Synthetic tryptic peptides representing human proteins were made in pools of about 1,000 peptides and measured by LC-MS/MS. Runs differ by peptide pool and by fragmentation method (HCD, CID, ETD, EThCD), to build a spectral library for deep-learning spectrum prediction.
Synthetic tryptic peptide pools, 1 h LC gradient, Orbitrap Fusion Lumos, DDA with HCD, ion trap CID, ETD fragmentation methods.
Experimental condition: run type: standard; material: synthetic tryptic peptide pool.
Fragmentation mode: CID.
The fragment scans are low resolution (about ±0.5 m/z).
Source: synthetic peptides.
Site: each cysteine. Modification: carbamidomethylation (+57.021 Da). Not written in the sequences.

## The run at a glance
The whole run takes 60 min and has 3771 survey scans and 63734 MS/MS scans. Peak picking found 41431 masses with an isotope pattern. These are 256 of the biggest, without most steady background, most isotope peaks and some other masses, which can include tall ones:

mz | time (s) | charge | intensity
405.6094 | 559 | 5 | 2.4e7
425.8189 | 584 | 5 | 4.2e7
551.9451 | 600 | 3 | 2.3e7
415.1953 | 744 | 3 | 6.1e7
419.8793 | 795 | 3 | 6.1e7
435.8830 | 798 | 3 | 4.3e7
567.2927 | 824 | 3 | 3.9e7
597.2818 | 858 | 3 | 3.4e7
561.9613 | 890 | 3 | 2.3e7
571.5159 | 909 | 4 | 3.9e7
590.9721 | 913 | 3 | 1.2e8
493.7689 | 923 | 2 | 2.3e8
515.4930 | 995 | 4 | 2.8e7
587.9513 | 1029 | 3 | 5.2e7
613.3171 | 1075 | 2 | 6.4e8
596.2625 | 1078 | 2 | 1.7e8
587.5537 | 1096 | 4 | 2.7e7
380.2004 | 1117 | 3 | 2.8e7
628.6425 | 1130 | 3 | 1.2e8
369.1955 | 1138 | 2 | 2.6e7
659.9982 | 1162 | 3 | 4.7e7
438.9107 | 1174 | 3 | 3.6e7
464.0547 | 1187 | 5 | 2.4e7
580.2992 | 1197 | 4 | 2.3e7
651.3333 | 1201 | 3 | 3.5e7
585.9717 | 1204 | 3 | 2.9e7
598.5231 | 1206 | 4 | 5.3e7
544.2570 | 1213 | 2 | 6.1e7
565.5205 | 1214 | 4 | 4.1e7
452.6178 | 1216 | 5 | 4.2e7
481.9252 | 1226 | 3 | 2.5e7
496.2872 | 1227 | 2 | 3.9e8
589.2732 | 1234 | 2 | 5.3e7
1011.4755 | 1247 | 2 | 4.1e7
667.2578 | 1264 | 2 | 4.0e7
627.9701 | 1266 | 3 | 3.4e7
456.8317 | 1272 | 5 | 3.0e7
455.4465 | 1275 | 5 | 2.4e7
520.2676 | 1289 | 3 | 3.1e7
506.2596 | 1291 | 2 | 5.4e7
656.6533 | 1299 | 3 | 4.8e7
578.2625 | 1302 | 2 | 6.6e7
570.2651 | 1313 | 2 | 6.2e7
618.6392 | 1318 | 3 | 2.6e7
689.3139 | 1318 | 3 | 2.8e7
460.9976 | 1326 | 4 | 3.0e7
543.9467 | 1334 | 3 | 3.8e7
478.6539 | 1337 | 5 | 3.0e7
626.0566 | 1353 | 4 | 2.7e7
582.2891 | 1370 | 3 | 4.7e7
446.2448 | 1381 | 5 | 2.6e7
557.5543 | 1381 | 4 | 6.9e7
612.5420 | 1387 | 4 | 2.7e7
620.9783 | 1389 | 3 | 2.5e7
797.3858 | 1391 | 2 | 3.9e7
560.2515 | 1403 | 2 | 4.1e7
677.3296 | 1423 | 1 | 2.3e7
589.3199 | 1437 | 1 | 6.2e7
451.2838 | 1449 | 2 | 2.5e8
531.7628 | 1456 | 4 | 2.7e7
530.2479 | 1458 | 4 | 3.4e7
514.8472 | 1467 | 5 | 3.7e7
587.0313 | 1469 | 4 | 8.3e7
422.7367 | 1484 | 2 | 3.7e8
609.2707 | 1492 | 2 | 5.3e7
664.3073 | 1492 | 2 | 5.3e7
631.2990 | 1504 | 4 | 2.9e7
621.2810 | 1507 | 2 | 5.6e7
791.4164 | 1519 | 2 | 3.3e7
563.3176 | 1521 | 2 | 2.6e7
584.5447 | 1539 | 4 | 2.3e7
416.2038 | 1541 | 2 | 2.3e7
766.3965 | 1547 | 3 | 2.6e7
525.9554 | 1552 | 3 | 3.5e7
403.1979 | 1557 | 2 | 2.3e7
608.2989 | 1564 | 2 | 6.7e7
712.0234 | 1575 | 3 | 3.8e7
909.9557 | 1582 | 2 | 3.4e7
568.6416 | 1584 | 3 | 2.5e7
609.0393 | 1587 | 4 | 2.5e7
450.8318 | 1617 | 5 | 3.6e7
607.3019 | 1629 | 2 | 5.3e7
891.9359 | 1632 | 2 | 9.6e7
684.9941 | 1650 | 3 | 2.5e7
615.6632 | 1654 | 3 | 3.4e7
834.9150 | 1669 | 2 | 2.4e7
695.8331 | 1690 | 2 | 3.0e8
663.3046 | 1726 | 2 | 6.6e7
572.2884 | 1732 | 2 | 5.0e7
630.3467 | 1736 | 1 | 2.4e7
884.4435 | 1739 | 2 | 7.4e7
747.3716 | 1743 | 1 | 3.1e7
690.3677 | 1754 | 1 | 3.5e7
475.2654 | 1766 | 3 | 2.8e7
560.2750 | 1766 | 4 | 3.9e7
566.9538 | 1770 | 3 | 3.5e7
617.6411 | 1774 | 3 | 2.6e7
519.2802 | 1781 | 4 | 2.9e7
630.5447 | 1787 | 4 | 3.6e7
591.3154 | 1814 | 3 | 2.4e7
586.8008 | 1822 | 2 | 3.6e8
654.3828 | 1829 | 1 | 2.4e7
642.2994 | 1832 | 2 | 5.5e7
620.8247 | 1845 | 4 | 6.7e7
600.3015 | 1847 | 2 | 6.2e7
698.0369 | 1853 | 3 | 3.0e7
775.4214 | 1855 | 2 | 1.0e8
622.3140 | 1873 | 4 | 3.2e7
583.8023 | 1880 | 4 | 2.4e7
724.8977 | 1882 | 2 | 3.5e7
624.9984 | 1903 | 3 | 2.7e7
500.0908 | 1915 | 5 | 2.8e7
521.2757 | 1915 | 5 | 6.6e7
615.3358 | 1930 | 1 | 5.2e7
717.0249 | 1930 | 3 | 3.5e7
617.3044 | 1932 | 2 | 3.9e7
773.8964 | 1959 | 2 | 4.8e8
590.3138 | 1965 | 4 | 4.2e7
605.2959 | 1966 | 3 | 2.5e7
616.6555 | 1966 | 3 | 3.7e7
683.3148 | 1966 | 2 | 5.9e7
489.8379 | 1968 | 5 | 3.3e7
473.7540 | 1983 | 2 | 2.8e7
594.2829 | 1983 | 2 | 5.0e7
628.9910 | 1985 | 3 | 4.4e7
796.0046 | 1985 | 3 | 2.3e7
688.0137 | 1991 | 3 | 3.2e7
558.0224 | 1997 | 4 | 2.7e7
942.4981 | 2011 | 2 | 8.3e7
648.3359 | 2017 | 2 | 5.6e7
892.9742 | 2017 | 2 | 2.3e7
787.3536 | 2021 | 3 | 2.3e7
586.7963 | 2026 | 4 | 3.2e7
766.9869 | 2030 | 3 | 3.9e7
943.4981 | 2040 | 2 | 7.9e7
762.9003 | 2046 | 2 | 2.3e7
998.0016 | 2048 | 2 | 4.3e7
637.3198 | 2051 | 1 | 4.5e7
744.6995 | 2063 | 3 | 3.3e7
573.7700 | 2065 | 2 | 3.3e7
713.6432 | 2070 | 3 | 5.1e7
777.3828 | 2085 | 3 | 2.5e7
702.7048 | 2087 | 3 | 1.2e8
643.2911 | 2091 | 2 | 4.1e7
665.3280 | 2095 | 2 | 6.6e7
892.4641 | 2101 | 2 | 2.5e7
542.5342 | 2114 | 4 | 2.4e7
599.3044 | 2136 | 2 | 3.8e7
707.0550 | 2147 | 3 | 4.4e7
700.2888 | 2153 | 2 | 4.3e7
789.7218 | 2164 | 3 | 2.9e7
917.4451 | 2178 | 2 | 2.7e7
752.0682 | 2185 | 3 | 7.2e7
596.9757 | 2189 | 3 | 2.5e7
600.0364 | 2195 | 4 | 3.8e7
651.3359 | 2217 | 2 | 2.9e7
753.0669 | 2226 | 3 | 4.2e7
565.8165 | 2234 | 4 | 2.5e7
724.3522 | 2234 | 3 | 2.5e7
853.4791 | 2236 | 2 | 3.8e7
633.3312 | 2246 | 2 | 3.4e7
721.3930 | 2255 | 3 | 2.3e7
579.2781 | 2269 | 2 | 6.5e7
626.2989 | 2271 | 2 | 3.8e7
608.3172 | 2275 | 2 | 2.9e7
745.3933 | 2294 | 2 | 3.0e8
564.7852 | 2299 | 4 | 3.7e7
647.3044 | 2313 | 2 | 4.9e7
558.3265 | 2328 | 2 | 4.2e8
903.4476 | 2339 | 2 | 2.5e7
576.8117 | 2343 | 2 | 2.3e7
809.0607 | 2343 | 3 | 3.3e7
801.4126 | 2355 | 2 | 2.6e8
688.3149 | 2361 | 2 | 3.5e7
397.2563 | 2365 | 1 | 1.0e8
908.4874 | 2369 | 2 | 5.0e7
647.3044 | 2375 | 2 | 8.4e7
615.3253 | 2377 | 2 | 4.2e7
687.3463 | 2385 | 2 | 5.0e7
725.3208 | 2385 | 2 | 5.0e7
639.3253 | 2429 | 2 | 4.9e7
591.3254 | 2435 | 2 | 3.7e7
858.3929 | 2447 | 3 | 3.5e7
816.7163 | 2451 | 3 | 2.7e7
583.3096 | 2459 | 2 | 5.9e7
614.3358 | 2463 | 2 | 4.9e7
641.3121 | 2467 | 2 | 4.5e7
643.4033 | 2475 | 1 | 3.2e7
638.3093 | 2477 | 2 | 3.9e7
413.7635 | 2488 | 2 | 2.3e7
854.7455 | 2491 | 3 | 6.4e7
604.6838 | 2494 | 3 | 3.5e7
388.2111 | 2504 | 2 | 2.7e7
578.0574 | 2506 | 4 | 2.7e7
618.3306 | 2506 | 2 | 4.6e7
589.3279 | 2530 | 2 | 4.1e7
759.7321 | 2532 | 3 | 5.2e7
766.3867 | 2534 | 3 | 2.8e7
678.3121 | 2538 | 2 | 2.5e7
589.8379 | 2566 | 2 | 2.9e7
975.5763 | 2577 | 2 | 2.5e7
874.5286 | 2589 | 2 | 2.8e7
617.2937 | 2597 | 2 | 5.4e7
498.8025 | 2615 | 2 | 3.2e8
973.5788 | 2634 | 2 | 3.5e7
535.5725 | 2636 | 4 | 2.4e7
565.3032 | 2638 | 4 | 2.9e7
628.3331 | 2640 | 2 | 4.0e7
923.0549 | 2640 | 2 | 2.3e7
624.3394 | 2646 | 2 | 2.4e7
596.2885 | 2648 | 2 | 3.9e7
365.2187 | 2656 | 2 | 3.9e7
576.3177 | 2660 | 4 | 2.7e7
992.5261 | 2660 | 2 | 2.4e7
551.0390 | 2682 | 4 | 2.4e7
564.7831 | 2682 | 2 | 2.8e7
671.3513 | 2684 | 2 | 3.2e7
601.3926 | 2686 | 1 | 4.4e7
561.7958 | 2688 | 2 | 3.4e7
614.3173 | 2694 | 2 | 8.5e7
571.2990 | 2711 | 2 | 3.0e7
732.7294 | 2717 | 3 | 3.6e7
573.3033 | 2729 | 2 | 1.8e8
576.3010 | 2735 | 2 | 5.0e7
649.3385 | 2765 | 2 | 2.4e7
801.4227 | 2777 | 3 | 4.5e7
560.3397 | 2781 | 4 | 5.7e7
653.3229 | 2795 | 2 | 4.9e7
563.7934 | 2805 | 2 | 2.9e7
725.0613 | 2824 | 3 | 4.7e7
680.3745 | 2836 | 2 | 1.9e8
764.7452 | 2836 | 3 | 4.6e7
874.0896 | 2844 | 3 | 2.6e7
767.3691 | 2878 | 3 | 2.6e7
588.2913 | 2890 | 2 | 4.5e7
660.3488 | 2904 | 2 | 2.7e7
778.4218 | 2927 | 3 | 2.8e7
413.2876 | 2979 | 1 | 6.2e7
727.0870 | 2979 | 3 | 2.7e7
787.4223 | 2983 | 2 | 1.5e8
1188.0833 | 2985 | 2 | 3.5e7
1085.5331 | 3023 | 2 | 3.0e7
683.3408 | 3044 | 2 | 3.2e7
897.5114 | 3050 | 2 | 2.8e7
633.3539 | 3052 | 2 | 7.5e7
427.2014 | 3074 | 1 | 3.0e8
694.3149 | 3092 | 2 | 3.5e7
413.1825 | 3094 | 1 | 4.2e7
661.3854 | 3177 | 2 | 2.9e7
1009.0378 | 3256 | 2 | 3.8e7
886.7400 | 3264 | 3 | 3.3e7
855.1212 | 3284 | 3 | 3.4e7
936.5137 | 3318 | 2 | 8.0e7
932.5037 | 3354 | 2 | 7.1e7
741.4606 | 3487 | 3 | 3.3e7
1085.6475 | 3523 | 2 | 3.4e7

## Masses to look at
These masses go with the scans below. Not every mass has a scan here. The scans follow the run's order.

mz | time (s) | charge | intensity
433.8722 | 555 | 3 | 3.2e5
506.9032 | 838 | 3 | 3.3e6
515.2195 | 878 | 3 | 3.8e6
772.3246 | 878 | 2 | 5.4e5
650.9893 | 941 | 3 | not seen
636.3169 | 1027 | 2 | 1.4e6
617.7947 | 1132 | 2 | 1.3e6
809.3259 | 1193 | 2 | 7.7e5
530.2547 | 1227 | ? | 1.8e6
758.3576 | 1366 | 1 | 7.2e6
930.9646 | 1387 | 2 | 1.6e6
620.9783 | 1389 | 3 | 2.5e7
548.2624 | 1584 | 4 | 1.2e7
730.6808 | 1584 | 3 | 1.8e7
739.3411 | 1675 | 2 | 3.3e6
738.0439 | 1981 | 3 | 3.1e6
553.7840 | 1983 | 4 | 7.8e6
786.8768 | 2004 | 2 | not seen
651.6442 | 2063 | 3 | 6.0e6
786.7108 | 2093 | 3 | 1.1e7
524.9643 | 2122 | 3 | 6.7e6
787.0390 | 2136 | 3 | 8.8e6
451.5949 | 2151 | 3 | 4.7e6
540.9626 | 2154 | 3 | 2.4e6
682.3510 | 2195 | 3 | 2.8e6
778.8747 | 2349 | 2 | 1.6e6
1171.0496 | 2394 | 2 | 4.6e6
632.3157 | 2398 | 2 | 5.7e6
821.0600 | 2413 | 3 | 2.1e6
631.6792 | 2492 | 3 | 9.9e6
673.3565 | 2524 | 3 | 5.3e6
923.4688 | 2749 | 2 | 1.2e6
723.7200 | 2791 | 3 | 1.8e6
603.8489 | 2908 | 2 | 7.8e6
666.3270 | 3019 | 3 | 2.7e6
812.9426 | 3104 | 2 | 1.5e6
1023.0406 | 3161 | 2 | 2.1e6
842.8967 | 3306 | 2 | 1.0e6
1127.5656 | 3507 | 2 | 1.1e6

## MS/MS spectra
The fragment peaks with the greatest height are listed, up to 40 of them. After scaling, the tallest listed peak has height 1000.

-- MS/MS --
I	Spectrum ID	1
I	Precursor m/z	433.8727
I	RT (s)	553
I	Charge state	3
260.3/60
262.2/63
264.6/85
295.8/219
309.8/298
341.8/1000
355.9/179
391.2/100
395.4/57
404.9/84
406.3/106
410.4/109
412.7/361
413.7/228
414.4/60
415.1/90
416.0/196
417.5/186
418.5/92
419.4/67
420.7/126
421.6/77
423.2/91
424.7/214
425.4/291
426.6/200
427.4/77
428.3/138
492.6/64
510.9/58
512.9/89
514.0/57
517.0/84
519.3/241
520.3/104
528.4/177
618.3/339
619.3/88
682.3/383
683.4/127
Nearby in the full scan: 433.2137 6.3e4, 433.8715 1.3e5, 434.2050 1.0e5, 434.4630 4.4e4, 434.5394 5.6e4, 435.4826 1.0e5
Best hit: PM[Oxidation]HHVPGHESR
Match confidence: 99%
Matched peaks: 260.3 = b4²⁺; 262.2 = y2; 264.6 = y4²⁺; 309.8 = b5²⁺; 341.8 = y6²⁺; 391.2 = y3; 510.9 = b9-H2O²⁺; 528.4 = y9²⁺; 618.3 = b5; 619.3 = b5 M+1; 682.3 = y6; 683.4 = y6 M+1

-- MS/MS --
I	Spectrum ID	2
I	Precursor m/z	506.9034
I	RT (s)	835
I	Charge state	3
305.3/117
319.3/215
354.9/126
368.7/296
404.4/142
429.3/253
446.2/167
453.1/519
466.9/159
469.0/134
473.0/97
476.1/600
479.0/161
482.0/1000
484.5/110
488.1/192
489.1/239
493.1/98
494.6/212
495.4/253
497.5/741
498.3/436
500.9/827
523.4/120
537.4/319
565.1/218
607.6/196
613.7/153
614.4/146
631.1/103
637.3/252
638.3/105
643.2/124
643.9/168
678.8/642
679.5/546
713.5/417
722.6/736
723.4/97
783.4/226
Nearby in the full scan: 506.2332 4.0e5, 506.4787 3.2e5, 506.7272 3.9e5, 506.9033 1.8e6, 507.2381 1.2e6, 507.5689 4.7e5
Best hit: HRDEVVAEHPDASG
Match confidence: 99%
Matched peaks: 319.3 = b5²⁺; 368.7 = b6²⁺; 404.4 = b7²⁺; 446.2 = y5; 453.1 = b12³⁺; 469.0 = b8²⁺; 482.0 = b13³⁺; 500.9 = parent-H2O³⁺; 537.4 = b9²⁺; 637.3 = b5; 638.3 = b5 M+1; 643.2 = b11²⁺; 678.8 = b12²⁺; 713.5 = b13-H2O²⁺; 722.6 = b13²⁺; 783.4 = y8

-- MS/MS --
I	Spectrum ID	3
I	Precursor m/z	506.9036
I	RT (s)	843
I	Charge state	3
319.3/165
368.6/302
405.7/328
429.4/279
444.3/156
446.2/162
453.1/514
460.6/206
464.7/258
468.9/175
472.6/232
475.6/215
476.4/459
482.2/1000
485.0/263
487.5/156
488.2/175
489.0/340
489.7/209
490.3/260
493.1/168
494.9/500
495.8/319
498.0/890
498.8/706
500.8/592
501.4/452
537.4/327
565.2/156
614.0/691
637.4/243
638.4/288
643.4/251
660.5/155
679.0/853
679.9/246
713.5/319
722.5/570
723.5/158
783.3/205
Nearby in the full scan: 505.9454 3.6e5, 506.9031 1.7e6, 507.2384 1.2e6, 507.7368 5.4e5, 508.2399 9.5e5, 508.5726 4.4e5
The same precursor as scan 2 and at about the same time. Recurring here: that scan's b8²⁺, b9²⁺, b11²⁺, b12²⁺, b12³⁺, b13²⁺, y5 and y8.
Best hit: HRDEVVAEHPDASG
Match confidence: 99%
Matched peaks: 319.3 = b5²⁺; 429.4 = b11³⁺; 446.2 = y5; 453.1 = b12³⁺; 468.9 = b8²⁺; 482.2 = b13³⁺ or y10-H2O²⁺; 537.4 = b9²⁺; 565.2 = y6-H2O; 637.4 = b5; 643.4 = b11²⁺; 679.0 = b12²⁺; 722.5 = b13²⁺; 783.3 = y8

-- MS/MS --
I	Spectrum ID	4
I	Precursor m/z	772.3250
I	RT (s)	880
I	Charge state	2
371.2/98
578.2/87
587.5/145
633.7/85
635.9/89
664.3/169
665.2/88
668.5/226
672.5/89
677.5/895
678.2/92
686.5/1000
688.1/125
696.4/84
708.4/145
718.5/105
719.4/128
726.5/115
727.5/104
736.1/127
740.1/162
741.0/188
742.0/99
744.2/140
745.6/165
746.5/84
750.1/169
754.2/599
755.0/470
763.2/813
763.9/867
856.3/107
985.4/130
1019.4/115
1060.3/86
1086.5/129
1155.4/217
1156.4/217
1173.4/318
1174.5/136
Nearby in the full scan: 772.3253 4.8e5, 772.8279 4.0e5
Best hit: CVQHYCHTSPTPG
Match confidence: 99%
Matched peaks: 371.2 = y4; 635.9 = b10²⁺; 686.5 = b11²⁺; 688.1 = b5; 696.4 = y7; 763.2 = parent-H2O²⁺; 856.3 = y8; 985.4 = b7; 1019.4 = y9; 1086.5 = b8; 1155.4 = b9-H2O; 1173.4 = b9; 1174.5 = b9 M+1

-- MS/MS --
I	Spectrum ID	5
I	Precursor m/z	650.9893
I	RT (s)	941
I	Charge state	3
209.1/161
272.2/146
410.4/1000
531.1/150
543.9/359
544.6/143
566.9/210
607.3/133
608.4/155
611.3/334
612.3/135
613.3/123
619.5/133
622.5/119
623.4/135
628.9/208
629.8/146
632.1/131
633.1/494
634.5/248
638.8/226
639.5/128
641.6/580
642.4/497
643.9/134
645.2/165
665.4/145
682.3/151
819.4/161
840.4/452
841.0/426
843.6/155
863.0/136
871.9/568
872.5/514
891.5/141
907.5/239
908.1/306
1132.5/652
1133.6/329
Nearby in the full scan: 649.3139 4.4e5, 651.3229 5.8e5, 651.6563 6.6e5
Best hit: HAGGQRPDPGSPEGPAPPAR
Match confidence: 90%
Matched peaks: 209.1 = b2; 410.4 = b8²⁺; 531.1 = b11²⁺ or b17-H2O³⁺; 543.9 = y16³⁺; 566.9 = y12²⁺; 607.3 = b6; 608.4 = y6; 643.9 = b13²⁺; 645.2 = parent-H2O³⁺; 665.4 = y7; 819.4 = b8; 843.6 = y17²⁺; 863.0 = y18-H2O²⁺; 871.9 = y18²⁺; 891.5 = y9; 907.5 = y19²⁺; 1132.5 = y12; 1133.6 = y12 M+1

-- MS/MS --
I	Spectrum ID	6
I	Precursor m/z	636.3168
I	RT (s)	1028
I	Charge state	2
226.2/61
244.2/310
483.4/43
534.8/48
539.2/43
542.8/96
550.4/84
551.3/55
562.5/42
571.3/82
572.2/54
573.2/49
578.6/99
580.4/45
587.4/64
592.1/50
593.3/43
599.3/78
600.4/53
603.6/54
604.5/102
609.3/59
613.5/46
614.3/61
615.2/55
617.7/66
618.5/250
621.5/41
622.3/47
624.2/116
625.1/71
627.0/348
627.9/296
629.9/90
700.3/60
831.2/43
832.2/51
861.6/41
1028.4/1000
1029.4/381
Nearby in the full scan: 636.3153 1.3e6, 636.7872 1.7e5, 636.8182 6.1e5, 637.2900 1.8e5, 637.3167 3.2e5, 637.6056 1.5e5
Best hit: DEELARAGADPK
Match confidence: 40%
Also possible: none of these (prob. 60%)
Matched peaks: 226.2 = y2-H2O; 244.2 = y2; 578.6 = y11²⁺; 627.0 = parent-H2O²⁺; 1028.4 = b10; 1029.4 = b10 M+1

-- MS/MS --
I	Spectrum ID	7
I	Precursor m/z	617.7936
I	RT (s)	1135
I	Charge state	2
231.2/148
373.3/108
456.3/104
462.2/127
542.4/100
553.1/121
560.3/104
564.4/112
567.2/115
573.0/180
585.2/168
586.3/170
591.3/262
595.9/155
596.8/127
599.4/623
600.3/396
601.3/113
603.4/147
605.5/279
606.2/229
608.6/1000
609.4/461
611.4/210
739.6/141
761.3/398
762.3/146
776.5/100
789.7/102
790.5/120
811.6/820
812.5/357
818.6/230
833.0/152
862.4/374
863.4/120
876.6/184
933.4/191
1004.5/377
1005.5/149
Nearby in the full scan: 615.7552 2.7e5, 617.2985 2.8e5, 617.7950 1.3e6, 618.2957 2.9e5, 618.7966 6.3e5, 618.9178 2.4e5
Best hit: TEAATGLEGEEK
Match confidence: 99%
Matched peaks: 231.2 = b2; 373.3 = b4; 456.3 = b5-H2O; 462.2 = y4; 567.2 = y11²⁺; 591.3 = y5; 608.6 = parent-H2O²⁺; 761.3 = y7; 762.3 = y7 M+1; 862.4 = y8; 863.4 = y8 M+1; 933.4 = y9; 1004.5 = y10; 1005.5 = y10 M+1

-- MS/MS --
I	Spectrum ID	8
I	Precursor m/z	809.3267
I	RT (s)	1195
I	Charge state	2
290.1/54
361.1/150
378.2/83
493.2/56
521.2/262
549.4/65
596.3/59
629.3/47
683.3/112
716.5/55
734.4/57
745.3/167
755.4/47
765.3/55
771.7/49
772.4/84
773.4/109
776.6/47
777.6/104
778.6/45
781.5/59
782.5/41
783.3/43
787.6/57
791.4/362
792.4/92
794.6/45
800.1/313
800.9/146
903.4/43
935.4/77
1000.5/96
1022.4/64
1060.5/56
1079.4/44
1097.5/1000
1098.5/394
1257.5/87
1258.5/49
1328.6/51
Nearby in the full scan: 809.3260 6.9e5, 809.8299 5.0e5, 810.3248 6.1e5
Best hit: CEACPPGYSGPTHQG
Match confidence: 99%
Matched peaks: 290.1 = b2; 361.1 = b3; 493.2 = a4; 521.2 = b4; 549.4 = y11²⁺; 596.3 = y6; 629.3 = y12²⁺; 683.3 = y7; 772.4 = b7; 800.1 = parent-H2O²⁺; 903.4 = y9; 935.4 = b8; 1000.5 = y10; 1022.4 = b9; 1079.4 = b10; 1097.5 = y11; 1098.5 = y11 M+1; 1257.5 = y12; 1258.5 = y12 M+1; 1328.6 = y13

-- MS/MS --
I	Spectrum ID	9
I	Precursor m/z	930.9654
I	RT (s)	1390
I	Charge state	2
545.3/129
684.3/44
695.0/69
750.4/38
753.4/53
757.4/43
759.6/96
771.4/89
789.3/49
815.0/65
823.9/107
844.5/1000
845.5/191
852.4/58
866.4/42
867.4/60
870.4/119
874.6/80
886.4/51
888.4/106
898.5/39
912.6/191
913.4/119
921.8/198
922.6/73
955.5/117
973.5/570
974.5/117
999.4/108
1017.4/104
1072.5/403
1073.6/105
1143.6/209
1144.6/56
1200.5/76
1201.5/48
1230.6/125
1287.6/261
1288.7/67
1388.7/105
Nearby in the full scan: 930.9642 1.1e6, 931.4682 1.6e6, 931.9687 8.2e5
Best hit: ITEETGSAVEPSDEIKR
Match confidence: 99%
Matched peaks: 545.3 = y4; 695.0 = y13²⁺; 750.4 = y14-H2O²⁺; 759.6 = y14²⁺; 771.4 = b8-H2O; 789.3 = b8; 815.0 = y15-H2O²⁺; 823.9 = y15²⁺; 844.5 = y7; 845.5 = y7 M+1; 870.4 = b9-H2O; 874.6 = y16²⁺; 888.4 = b9; 921.8 = parent-H2O²⁺; 955.5 = y8-H2O; 973.5 = y8; 974.5 = y8 M+1; 999.4 = b10-H2O; 1017.4 = b10; 1072.5 = y9; 1073.6 = y9 M+1; 1143.6 = y10; 1144.6 = y10 M+1; 1201.5 = b12; 1230.6 = y11; 1287.6 = y12; 1288.7 = y12 M+1; 1388.7 = y13

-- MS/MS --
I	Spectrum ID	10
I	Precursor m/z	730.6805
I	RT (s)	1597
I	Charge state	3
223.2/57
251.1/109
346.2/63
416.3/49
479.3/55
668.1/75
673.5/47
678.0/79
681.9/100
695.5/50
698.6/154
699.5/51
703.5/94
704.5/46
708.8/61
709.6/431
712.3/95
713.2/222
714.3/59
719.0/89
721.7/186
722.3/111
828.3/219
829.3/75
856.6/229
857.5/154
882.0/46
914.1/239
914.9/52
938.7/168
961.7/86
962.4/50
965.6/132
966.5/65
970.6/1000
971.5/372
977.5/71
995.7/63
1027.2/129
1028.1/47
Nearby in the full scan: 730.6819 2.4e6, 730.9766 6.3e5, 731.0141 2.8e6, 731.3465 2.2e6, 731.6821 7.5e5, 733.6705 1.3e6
Best hit: HILDGGSGVIM[Oxidation]EHPGEESPGR
Match confidence: 90%
Matched peaks: 223.2 = a2; 251.1 = b2; 346.2 = b3-H2O; 416.3 = y4; 479.3 = b4; 678.0 = y12²⁺; 681.9 = b13²⁺; 713.2 = y7-H2O; 721.7 = b14-H2O²⁺; 828.3 = y8; 829.3 = y8 M+1; 856.6 = y17²⁺; 914.1 = y18²⁺; 961.7 = y19-H2O²⁺; 965.6 = y9; 966.5 = y9 M+1; 970.6 = y19²⁺; 1027.2 = y20²⁺

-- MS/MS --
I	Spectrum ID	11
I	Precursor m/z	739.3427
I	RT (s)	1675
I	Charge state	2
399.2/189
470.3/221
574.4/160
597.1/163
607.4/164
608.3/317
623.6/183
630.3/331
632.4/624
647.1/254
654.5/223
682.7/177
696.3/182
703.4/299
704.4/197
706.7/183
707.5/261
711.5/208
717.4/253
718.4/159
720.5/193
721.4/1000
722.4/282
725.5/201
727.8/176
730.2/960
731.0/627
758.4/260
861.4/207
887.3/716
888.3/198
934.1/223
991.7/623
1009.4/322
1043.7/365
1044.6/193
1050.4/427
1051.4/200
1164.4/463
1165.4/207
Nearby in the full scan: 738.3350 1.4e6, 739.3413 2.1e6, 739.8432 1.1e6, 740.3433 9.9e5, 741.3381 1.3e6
Best hit: LTVNYEQCASGVH
Match confidence: 99%
Matched peaks: 399.2 = y4; 470.3 = y5; 630.3 = y6; 632.4 = y11²⁺; 703.4 = b6-NH3; 730.2 = parent-H2O²⁺; 758.4 = y7; 887.3 = y8; 888.3 = y8 M+1; 1050.4 = y9; 1051.4 = y9 M+1; 1164.4 = y10; 1165.4 = y10 M+1

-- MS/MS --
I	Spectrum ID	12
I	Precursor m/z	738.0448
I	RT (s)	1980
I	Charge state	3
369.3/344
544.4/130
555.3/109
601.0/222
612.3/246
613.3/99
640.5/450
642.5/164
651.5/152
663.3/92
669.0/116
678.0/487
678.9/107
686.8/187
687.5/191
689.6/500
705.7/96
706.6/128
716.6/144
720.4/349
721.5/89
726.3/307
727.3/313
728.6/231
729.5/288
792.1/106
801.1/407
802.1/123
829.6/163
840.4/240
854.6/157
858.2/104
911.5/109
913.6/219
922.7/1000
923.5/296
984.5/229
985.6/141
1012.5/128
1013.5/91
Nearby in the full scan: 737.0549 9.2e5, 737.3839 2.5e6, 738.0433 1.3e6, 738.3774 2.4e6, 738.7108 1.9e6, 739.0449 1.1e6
Best hit: EQQNHHTLVLTALDGGEPPR
Match confidence: 99%
Matched peaks: 369.3 = y3; 544.4 = b9²⁺; 555.3 = y5; 601.0 = b10²⁺; 612.3 = y6; 613.3 = y6 M+1; 642.5 = b11-H2O²⁺; 651.5 = b11²⁺; 678.0 = b12-H2O²⁺; 686.8 = b12²⁺; 727.3 = y7; 792.1 = b14-H2O²⁺; 801.1 = b14²⁺; 829.6 = b15²⁺; 840.4 = y8; 858.2 = b16²⁺; 911.5 = y9; 922.7 = b17²⁺; 1012.5 = y10; 1013.5 = y10 M+1

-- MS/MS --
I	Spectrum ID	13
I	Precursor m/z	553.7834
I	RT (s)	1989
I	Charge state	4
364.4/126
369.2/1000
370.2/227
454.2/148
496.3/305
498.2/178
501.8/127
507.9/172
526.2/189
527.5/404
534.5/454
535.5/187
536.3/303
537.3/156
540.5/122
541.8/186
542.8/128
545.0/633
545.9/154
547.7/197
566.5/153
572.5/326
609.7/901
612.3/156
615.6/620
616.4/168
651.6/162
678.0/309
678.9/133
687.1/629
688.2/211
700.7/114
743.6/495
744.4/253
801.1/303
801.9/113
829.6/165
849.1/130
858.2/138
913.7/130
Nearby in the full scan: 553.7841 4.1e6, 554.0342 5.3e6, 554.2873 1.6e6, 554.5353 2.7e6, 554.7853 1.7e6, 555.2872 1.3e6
Same neutral mass as scan 12, at another charge and at about the same time. The peaks in common include scan 12's b11²⁺, b12²⁺, b14²⁺, b15²⁺, y3 and y6.
Best hit: EQQNHHTLVLTALDGGEPPR
Match confidence: 90%
Matched peaks: 364.4 = y7²⁺; 369.2 = y3; 370.2 = y3 M+1; 496.3 = b13³⁺; 498.2 = y4; 526.2 = y15³⁺; 534.5 = b14³⁺; 572.5 = b16³⁺; 612.3 = y6; 615.6 = b17³⁺; 651.6 = b11²⁺; 678.0 = b12-H2O²⁺; 687.1 = b12²⁺; 743.6 = b13²⁺; 801.1 = b14²⁺; 829.6 = b15²⁺; 858.2 = b16²⁺ or b7-NH3

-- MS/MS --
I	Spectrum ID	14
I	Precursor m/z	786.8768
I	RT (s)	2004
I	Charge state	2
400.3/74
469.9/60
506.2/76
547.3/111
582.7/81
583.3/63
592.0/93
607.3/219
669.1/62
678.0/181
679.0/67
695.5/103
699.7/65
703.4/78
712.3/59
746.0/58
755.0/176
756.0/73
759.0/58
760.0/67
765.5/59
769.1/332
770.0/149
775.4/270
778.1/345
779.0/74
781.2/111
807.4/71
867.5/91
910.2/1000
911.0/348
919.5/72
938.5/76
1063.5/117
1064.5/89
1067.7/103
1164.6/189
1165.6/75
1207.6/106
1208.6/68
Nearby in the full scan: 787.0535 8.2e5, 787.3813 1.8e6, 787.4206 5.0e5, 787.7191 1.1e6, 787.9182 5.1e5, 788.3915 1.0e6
Best hit: FAM[Oxidation]GSGSTDGVFGPVK
Match confidence: 99%
Matched peaks: 400.3 = y4; 547.3 = y5; 678.0 = y14²⁺; 703.4 = y7; 778.1 = parent-H2O²⁺; 919.5 = y9; 1063.5 = y11; 1064.5 = y11 M+1; 1207.6 = y13; 1208.6 = y13 M+1

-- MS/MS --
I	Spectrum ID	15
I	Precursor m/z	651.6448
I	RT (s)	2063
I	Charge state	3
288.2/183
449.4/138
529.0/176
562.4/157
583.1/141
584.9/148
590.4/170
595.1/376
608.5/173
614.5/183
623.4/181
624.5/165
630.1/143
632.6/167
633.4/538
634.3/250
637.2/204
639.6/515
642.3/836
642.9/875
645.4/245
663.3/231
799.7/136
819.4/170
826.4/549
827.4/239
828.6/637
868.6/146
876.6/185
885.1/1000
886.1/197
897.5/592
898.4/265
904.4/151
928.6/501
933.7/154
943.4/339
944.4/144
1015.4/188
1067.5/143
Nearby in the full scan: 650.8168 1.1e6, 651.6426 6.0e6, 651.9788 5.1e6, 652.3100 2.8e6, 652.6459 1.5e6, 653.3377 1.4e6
Best hit: PSLGSNVACGLAYTDYHK
Match confidence: 99%
Matched peaks: 449.4 = y7²⁺; 529.0 = b11²⁺; 562.4 = y4; 590.4 = y16³⁺; 614.5 = y10²⁺; 663.3 = y5; 799.7 = y14²⁺; 819.4 = y15-H2O²⁺; 826.4 = y6; 827.4 = y6 M+1; 828.6 = y15²⁺; 885.1 = y16²⁺; 897.5 = y7; 898.4 = y7 M+1; 928.6 = y17²⁺; 943.4 = b10; 944.4 = b10 M+1; 1067.5 = y9

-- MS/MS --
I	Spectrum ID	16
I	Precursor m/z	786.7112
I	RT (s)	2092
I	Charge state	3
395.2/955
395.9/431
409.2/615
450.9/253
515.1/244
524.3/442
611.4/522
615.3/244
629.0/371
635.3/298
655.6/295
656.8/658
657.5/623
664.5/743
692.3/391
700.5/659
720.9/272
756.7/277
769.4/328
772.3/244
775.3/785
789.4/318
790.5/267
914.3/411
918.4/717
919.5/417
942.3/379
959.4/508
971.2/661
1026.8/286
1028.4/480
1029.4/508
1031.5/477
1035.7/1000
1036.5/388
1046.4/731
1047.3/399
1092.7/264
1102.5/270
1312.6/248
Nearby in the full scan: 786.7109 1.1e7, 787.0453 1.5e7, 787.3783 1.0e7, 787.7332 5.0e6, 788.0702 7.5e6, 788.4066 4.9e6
Best hit: CQENGQELSPIALEPGPEPHR
Match confidence: 99%
Matched peaks: 395.2 = y7²⁺; 409.2 = y3; 515.1 = b4-NH3; 629.0 = b11²⁺; 635.3 = y5; 655.6 = b12-H2O²⁺; 656.8 = y12²⁺; 664.5 = b12²⁺; 692.3 = y6; 700.5 = y13²⁺; 720.9 = b13²⁺; 756.7 = y14²⁺; 772.3 = y7-NH3; 789.4 = y7; 914.3 = y17²⁺; 918.4 = y8; 919.5 = y8 M+1; 942.3 = b8-NH3; 959.4 = b8; 971.2 = y18²⁺; 1026.8 = y19-H2O²⁺; 1028.4 = b9-H2O; 1029.4 = b9-NH3; 1031.5 = y9; 1035.7 = y19²⁺; 1046.4 = b9; 1047.3 = b9 M+1; 1092.7 = b20²⁺; 1102.5 = y10; 1312.6 = y12

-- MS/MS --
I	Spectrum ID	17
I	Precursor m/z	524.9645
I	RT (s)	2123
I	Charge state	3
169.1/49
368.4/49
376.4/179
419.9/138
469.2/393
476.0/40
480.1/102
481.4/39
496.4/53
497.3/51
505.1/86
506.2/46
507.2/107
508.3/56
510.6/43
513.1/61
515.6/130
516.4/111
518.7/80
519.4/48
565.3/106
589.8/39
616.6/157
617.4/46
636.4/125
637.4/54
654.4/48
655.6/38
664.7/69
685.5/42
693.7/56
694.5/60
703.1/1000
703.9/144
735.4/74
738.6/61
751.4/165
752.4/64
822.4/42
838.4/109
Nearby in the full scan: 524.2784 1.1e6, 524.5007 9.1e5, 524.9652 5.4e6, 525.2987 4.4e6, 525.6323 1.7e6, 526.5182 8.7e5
Best hit: PAPEGIAVSPLSLHGK
Match confidence: 99%
Matched peaks: 169.1 = b2; 368.4 = b8²⁺; 376.4 = y7²⁺; 419.9 = y8²⁺; 469.2 = y9²⁺ or y14³⁺; 505.1 = y10²⁺; 565.3 = b6; 589.8 = y12²⁺; 636.4 = b7; 685.5 = b14²⁺; 703.1 = y14²⁺; 735.4 = b8; 738.6 = y15²⁺; 751.4 = y7; 752.4 = y7 M+1; 822.4 = b9; 838.4 = y8

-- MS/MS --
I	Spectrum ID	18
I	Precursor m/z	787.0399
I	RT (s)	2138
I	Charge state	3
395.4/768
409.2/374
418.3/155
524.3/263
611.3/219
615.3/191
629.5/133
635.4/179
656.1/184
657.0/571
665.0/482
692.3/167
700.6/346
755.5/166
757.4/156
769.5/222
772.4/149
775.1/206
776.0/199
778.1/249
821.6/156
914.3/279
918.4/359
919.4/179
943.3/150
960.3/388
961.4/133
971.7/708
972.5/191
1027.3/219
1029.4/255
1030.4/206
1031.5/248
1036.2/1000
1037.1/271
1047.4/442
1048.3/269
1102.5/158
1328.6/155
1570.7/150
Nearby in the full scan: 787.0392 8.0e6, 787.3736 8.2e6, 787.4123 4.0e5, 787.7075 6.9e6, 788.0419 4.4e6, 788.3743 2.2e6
Compared with scan 16, this peptide measures about 0.99 Da heavier. Recurring here: scan 16's y8, y9, y10, y12²⁺, y13²⁺, y17²⁺, y18²⁺ and y19²⁺.
Best hit: CQEN[Deamidated]GQELSPIALEPGPEPHR
Match confidence: 70%
Also possible: CQENGQ[Deamidated]ELSPIALEPGPEPHR (prob. 10%); none of these (prob. 20%)
The doubt is over which residue is modified.
Matched peaks (best match): 395.4 = y7²⁺; 409.2 = y3; 418.3 = b3; 524.3 = b9²⁺; 629.5 = b11²⁺; 635.4 = y5; 657.0 = y12²⁺; 665.0 = b12²⁺; 692.3 = y6; 700.6 = y13²⁺; 757.4 = y14²⁺; 772.4 = y7-NH3; 821.6 = y15²⁺; 914.3 = y17²⁺; 918.4 = y8; 919.4 = y8 M+1; 943.3 = b8-NH3; 960.3 = b8; 961.4 = b8 M+1; 971.7 = y18²⁺; 1029.4 = b9-H2O; 1031.5 = y9; 1036.2 = y19²⁺; 1047.4 = b9; 1048.3 = b9 M+1; 1102.5 = y10; 1328.6 = b12; 1570.7 = b14

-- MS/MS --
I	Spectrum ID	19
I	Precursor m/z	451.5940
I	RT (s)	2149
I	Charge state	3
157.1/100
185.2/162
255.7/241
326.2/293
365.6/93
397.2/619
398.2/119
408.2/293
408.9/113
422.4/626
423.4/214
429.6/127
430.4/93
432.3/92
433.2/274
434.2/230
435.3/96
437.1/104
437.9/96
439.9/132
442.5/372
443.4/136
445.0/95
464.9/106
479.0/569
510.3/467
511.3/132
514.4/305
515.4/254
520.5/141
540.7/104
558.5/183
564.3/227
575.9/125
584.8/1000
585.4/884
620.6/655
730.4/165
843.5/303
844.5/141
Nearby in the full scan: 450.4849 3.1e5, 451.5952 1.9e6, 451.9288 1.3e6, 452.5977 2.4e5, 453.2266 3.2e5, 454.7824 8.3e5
Best hit: LAERPYIIAGLH
Match confidence: 99%
Matched peaks: 157.1 = a2; 185.2 = b2; 255.7 = y5²⁺; 326.2 = y3; 365.6 = b6²⁺; 397.2 = y4; 398.2 = y4 M+1; 422.4 = b7²⁺; 442.5 = y8²⁺; 479.0 = b8²⁺; 510.3 = y5; 511.3 = y5 M+1; 514.4 = b9²⁺; 520.5 = y9²⁺; 575.9 = y10-H2O²⁺; 584.8 = y10²⁺; 620.6 = y11²⁺; 730.4 = b6; 843.5 = b7; 844.5 = b7 M+1

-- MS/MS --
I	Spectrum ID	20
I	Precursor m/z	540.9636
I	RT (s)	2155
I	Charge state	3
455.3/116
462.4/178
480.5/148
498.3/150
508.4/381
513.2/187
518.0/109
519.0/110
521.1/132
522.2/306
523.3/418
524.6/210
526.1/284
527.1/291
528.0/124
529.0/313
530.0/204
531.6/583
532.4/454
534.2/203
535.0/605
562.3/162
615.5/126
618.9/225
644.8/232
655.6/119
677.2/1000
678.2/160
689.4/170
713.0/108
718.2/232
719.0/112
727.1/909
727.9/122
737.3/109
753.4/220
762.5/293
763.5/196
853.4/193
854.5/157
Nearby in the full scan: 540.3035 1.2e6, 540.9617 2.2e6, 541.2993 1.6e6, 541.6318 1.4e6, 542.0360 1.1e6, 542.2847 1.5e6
Best hit: PASEIAEGLNLHTIR
Match confidence: 99%
Matched peaks: 462.4 = y8²⁺; 498.3 = b5; 527.1 = y9²⁺; 535.0 = parent-H2O³⁺; 562.3 = y10²⁺; 618.9 = y11²⁺; 727.1 = y13²⁺; 753.4 = y6; 762.5 = y14²⁺

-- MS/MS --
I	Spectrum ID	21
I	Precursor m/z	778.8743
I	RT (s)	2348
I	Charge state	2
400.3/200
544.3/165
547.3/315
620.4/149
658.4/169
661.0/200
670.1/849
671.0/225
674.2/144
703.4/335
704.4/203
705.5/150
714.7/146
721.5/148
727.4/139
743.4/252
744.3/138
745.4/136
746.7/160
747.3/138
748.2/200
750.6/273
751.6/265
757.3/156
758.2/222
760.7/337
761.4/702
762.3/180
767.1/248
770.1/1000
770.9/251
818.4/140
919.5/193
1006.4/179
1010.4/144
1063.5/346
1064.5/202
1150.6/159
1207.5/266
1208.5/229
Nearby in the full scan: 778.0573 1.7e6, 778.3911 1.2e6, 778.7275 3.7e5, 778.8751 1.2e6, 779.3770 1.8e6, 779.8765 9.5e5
Against scan 14, the neutral mass is about 16.01 Da lighter. Shared peaks include scan 14's y4, y5, y7, y9, y11 and y13. Moved by the same mass, divided by the ion's charge: that scan's y14²⁺ to 670.1.
Best hit: FAMGSGSTDGVFGPVK
Match confidence: 99%
Matched peaks: 400.3 = y4; 547.3 = y5; 670.1 = y14²⁺; 703.4 = y7; 770.1 = parent-H2O²⁺; 818.4 = y8; 919.5 = y9; 1010.4 = b11; 1063.5 = y11; 1064.5 = y11 M+1; 1150.6 = y12; 1207.5 = y13; 1208.5 = y13 M+1

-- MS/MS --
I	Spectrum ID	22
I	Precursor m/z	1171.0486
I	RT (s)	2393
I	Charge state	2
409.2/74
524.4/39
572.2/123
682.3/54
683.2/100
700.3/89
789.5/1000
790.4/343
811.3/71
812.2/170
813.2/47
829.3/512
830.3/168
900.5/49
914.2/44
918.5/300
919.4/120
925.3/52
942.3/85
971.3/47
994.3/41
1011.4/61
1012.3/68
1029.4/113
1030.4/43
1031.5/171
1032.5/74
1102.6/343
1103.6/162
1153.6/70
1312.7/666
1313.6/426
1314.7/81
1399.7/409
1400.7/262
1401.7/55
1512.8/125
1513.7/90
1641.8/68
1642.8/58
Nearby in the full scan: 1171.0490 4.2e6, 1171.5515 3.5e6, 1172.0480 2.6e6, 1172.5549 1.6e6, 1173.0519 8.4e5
Compared with scan 16, this peptide measures about 17.03 Da lighter. Recurring here: that scan's y3, y7, y8, y9, y10, y12 and y18²⁺. Shifted by that mass: that scan's b8 to 942.3, b9 to 1029.4.
Best hit: CQ[Ammonia-loss]ENGQELSPIALEPGPEPHR
Match confidence: 55%
Also possible: CQEN[Ammonia-loss]GQELSPIALEPGPEPHR (prob. 10%); CQENGQ[Ammonia-loss]ELSPIALEPGPEPHR (prob. 10%); none of these (prob. 25%)
The doubt is over which residue is modified.
Matched peaks (best match): 409.2 = y3; 572.2 = b5; 682.3 = b6-H2O; 683.2 = b6-NH3; 700.3 = b6; 789.5 = y7; 790.4 = y7 M+1; 811.3 = b7-H2O; 812.2 = b7-NH3; 813.2 = b7-NH3 M+1; 829.3 = b7; 830.3 = b7 M+1; 900.5 = y8-H2O; 918.5 = y8; 919.4 = y8 M+1; 925.3 = b8-NH3; 942.3 = b8; 971.3 = y18²⁺; 1011.4 = b9-H2O; 1012.3 = b9-NH3; 1029.4 = b9; 1030.4 = b9 M+1; 1031.5 = y9; 1032.5 = y9 M+1; 1102.6 = y10; 1103.6 = y10 M+1; 1312.7 = y12; 1313.6 = y12 M+1; 1399.7 = y13; 1400.7 = y13 M+1; 1512.8 = y14; 1513.7 = y14 M+1; 1641.8 = y15; 1642.8 = y15 M+1

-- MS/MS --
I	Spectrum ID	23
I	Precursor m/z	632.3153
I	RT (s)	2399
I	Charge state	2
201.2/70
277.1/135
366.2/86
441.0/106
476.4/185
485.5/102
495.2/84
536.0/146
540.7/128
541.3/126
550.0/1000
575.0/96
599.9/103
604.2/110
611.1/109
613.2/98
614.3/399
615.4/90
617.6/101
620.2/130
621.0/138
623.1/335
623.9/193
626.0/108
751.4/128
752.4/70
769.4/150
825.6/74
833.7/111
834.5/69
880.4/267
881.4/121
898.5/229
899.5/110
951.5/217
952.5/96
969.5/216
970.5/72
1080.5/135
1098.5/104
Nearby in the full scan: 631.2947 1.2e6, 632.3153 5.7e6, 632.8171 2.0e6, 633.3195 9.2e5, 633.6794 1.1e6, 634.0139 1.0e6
Best hit: EQLRELEAEF
Match confidence: 45%
Also possible: EQIRELEAEF (prob. 45%)
Leucine and isoleucine cannot be told apart here.
Matched peaks (best match): 277.1 = y2-H2O; 366.2 = y3; 485.5 = b8²⁺; 495.2 = y4; 550.0 = b9²⁺; 623.1 = parent-H2O²⁺; 751.4 = b6-H2O; 769.4 = b6; 880.4 = b7-H2O; 898.5 = b7; 899.5 = b7 M+1; 951.5 = b8-H2O; 969.5 = b8; 970.5 = b8 M+1; 1080.5 = b9-H2O; 1098.5 = b9

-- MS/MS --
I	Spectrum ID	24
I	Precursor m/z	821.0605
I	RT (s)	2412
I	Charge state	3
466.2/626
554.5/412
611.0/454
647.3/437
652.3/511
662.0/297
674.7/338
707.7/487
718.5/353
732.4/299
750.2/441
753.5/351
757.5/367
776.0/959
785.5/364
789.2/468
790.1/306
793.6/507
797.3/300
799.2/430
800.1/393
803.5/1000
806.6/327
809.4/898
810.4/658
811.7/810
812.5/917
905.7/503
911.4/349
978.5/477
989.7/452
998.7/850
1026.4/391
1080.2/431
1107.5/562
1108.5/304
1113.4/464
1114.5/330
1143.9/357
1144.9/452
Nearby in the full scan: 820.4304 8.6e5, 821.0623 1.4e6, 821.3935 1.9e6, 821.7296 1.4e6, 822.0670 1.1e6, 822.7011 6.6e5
Best hit: IHQEDELIEIQSDTGTWYQR
Match confidence: 99%
Matched peaks: 466.2 = y3; 554.5 = b9²⁺; 611.0 = b10²⁺; 652.3 = y4; 674.7 = b11²⁺; 718.5 = b12²⁺; 776.0 = b13²⁺; 799.2 = y13²⁺; 810.4 = y6; 905.7 = b16²⁺; 911.4 = y7; 978.5 = b8; 998.7 = b17²⁺; 1026.4 = y8; 1080.2 = b18²⁺; 1107.5 = b9; 1108.5 = b9 M+1; 1113.4 = y9; 1114.5 = y9 M+1; 1143.9 = b19²⁺

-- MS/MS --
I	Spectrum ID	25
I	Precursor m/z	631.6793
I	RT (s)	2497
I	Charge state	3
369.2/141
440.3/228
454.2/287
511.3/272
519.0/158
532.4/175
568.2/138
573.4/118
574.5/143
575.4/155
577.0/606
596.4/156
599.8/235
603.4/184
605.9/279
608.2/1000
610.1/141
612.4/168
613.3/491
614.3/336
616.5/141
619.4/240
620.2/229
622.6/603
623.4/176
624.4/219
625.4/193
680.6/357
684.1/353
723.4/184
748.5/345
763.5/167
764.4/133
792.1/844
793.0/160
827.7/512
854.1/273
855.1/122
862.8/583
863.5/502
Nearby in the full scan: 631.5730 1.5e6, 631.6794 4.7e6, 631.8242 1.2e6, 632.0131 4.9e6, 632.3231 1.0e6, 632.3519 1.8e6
Best hit: none found

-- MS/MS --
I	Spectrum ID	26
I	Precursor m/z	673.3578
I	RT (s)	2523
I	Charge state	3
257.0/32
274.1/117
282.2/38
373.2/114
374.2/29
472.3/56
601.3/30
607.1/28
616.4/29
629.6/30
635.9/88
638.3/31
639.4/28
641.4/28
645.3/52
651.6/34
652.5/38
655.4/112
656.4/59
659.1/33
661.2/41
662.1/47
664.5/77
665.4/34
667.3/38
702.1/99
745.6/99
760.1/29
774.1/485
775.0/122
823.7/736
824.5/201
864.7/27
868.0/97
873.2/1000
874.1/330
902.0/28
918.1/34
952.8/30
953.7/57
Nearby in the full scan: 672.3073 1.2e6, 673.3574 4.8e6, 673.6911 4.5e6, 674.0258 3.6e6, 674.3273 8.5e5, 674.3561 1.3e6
Best hit: ICVVGSGPAGFYTAQHLLK
Match confidence: 90%
Matched peaks: 274.1 = b2; 373.2 = y3 or b3; 472.3 = b4; 635.9 = y18³⁺; 638.3 = y5; 655.4 = b13²⁺ or b7-H2O; 702.1 = y13²⁺; 745.6 = y14²⁺; 774.1 = y15²⁺; 823.7 = y16²⁺ or b16²⁺; 873.2 = y17²⁺

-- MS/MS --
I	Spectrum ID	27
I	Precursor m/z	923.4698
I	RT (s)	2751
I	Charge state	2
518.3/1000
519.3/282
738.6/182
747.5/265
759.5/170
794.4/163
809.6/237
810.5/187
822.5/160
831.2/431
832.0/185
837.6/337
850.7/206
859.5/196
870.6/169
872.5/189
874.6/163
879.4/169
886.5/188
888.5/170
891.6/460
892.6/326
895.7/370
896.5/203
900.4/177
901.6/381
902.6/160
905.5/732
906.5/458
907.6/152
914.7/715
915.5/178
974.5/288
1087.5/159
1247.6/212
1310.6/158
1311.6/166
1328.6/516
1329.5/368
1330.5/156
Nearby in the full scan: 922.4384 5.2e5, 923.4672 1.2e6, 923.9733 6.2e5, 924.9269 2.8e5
Best hit: DISISDQLGGQDVPVFR
Match confidence: 90%
Matched peaks: 518.3 = y4; 519.3 = y4 M+1; 759.5 = b7; 809.6 = y15²⁺; 872.5 = b8; 900.4 = y8-NH3; 914.7 = parent-H2O²⁺; 974.5 = y9; 1087.5 = y10; 1310.6 = b13-H2O; 1311.6 = b13-NH3; 1328.6 = b13; 1329.5 = b13 M+1

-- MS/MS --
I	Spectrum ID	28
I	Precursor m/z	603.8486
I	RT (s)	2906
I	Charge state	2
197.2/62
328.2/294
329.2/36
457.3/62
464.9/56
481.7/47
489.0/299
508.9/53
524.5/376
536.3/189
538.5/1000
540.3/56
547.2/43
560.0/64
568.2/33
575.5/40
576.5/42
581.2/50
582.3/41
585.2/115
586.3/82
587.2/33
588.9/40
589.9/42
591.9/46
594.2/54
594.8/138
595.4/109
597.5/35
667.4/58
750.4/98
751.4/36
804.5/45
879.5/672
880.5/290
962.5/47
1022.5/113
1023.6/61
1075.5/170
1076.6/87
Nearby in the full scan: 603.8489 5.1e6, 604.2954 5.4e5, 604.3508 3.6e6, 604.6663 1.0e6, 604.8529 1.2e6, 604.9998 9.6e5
Best hit: ALAFHPIEPVL
Match confidence: 99%
Matched peaks: 328.2 = y3; 457.3 = y4; 489.0 = b9²⁺; 538.5 = b10²⁺; 540.3 = b5; 568.2 = y10²⁺; 594.8 = parent-H2O²⁺; 667.4 = y6; 750.4 = b7; 751.4 = b7 M+1; 804.5 = y7; 879.5 = b8; 880.5 = b8 M+1; 1022.5 = y9; 1023.6 = y9 M+1; 1075.5 = b10; 1076.6 = b10 M+1

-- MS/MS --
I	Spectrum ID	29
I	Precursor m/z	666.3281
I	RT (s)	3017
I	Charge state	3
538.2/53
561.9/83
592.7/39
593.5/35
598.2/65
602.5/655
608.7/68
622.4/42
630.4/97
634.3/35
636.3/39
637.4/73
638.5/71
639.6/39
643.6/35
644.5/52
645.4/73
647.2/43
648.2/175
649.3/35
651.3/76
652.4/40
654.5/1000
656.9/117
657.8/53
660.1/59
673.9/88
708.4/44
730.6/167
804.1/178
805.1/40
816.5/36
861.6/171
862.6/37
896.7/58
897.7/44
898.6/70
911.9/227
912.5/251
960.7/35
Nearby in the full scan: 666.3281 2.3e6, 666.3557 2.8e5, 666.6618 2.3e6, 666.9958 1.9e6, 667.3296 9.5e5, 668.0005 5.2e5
Best hit: SSTDFLSHPFGIAVFEDK
Match confidence: 99%
Matched peaks: 561.9 = y10²⁺; 630.4 = y11²⁺; 645.4 = b12²⁺; 651.3 = b6; 652.4 = b6 M+1; 673.9 = y12²⁺; 708.4 = y6; 730.6 = y13²⁺ or b14²⁺; 804.1 = y14²⁺ or b15²⁺; 861.6 = y15²⁺; 911.9 = y16²⁺

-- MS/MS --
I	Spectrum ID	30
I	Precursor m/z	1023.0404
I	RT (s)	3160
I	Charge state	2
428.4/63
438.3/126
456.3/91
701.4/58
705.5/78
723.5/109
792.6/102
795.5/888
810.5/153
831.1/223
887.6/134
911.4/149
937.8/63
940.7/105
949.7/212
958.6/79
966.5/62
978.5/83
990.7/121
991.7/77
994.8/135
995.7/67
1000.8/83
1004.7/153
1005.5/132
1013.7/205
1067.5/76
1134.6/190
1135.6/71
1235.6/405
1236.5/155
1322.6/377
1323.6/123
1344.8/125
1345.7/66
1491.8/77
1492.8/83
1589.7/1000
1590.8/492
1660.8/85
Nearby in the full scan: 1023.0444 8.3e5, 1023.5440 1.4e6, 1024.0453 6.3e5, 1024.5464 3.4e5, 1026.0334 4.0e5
Best hit: GLTLAPGLSPARPLFGSDFE
Match confidence: 99%
Matched peaks: 428.4 = a5; 438.3 = b5-H2O; 456.3 = b5; 701.4 = y6; 705.5 = b8-H2O; 723.5 = b8; 792.6 = b9-H2O; 795.5 = y15²⁺; 810.5 = b9; 831.1 = y16²⁺; 887.6 = y17²⁺; 911.4 = y8; 937.8 = y18²⁺; 949.7 = b19²⁺; 978.5 = b11; 994.8 = y19²⁺; 1067.5 = y9; 1134.6 = b12; 1135.6 = b12 M+1; 1235.6 = y11; 1236.5 = y11 M+1; 1322.6 = y12; 1323.6 = y12 M+1; 1344.8 = b14; 1345.7 = b14 M+1; 1491.8 = b15; 1492.8 = y14; 1589.7 = y15; 1590.8 = y15 M+1; 1660.8 = y16

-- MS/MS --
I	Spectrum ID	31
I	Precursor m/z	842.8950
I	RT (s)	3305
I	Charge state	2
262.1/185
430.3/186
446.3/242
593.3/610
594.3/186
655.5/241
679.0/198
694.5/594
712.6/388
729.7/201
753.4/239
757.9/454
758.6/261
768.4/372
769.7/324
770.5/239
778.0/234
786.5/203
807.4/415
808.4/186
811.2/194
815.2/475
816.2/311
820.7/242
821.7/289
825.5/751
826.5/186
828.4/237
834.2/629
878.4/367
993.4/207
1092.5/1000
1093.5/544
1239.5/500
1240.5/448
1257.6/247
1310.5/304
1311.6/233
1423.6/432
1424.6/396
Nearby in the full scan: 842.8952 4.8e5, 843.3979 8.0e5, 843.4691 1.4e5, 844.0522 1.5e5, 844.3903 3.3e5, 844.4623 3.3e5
Best hit: DVDKWSFDVFALNE
Match confidence: 99%
Matched peaks: 262.1 = y2; 430.3 = a4; 446.3 = y4; 593.3 = y5; 594.3 = y5 M+1; 712.6 = b12²⁺; 807.4 = y7; 808.4 = y7 M+1; 834.2 = parent-H2O²⁺; 878.4 = b7; 993.4 = b8; 1092.5 = b9; 1093.5 = b9 M+1; 1239.5 = b10; 1240.5 = b10 M+1; 1310.5 = b11; 1311.6 = b11 M+1; 1423.6 = b12; 1424.6 = b12 M+1

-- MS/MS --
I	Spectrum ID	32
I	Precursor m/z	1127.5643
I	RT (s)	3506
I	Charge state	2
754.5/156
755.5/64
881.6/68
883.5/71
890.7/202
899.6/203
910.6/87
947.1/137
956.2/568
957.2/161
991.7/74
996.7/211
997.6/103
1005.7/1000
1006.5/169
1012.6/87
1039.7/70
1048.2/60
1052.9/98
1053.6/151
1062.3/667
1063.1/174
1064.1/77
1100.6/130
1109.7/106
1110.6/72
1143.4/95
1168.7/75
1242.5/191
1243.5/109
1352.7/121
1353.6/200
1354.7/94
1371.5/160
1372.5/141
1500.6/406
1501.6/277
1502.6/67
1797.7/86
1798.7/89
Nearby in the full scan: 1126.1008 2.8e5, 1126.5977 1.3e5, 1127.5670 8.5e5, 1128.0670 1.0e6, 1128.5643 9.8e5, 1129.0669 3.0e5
Best hit: AGPSEDREDWVEEPTVLVLL
Match confidence: 99%
Matched peaks: 754.5 = y7; 755.5 = y7 M+1; 883.5 = y8; 899.6 = b16²⁺; 956.2 = b17²⁺; 1005.7 = b18²⁺; 1012.6 = y9; 1062.3 = b19²⁺; 1143.4 = b10; 1242.5 = b11; 1243.5 = b11 M+1; 1371.5 = b12; 1372.5 = b12 M+1; 1500.6 = b13; 1501.6 = b13 M+1; 1797.7 = b16; 1798.7 = b16 M+1

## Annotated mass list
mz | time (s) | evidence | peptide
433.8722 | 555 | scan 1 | PM[Oxidation]HHVPGHESR
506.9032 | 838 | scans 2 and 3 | HRDEVVAEHPDASG
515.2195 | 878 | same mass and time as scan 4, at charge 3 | CVQHYCHTSPTPG
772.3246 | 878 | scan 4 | CVQHYCHTSPTPG
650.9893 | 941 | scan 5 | HAGGQRPDPGSPEGPAPPAR
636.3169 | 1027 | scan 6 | DEELARAGADPK (only a guess)
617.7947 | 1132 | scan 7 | TEAATGLEGEEK
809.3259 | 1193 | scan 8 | CEACPPGYSGPTHQG
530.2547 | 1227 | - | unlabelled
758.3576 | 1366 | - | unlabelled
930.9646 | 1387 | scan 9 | ITEETGSAVEPSDEIKR
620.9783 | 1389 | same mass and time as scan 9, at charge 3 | ITEETGSAVEPSDEIKR
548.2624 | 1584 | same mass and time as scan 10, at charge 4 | HILDGGSGVIM[Oxidation]EHPGEESPGR
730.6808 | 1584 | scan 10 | HILDGGSGVIM[Oxidation]EHPGEESPGR
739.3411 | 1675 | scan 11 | LTVNYEQCASGVH
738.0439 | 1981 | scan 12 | EQQNHHTLVLTALDGGEPPR
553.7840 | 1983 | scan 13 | EQQNHHTLVLTALDGGEPPR
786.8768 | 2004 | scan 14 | FAM[Oxidation]GSGSTDGVFGPVK
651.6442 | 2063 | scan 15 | PSLGSNVACGLAYTDYHK
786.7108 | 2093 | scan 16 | CQENGQELSPIALEPGPEPHR
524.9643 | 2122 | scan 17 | PAPEGIAVSPLSLHGK
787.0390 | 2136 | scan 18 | CQEN[Deamidated]GQELSPIALEPGPEPHR (site uncertain)
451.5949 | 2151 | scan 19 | LAERPYIIAGLH
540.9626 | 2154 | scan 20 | PASEIAEGLNLHTIR
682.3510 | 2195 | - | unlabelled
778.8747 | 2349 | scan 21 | FAMGSGSTDGVFGPVK
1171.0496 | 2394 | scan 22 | CQ[Ammonia-loss]ENGQELSPIALEPGPEPHR (uncertain)
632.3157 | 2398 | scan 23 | EQLRELEAEF (I or L uncertain)
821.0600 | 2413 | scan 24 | IHQEDELIEIQSDTGTWYQR
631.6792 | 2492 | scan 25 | unlabelled
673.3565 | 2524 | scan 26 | ICVVGSGPAGFYTAQHLLK
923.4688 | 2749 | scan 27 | DISISDQLGGQDVPVFR
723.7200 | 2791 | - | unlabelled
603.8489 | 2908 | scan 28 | ALAFHPIEPVL
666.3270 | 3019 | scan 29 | SSTDFLSHPFGIAVFEDK
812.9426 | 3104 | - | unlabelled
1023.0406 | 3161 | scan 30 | GLTLAPGLSPARPLFGSDFE
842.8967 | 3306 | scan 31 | DVDKWSFDVFALNE
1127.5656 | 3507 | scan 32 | AGPSEDREDWVEEPTVLVLL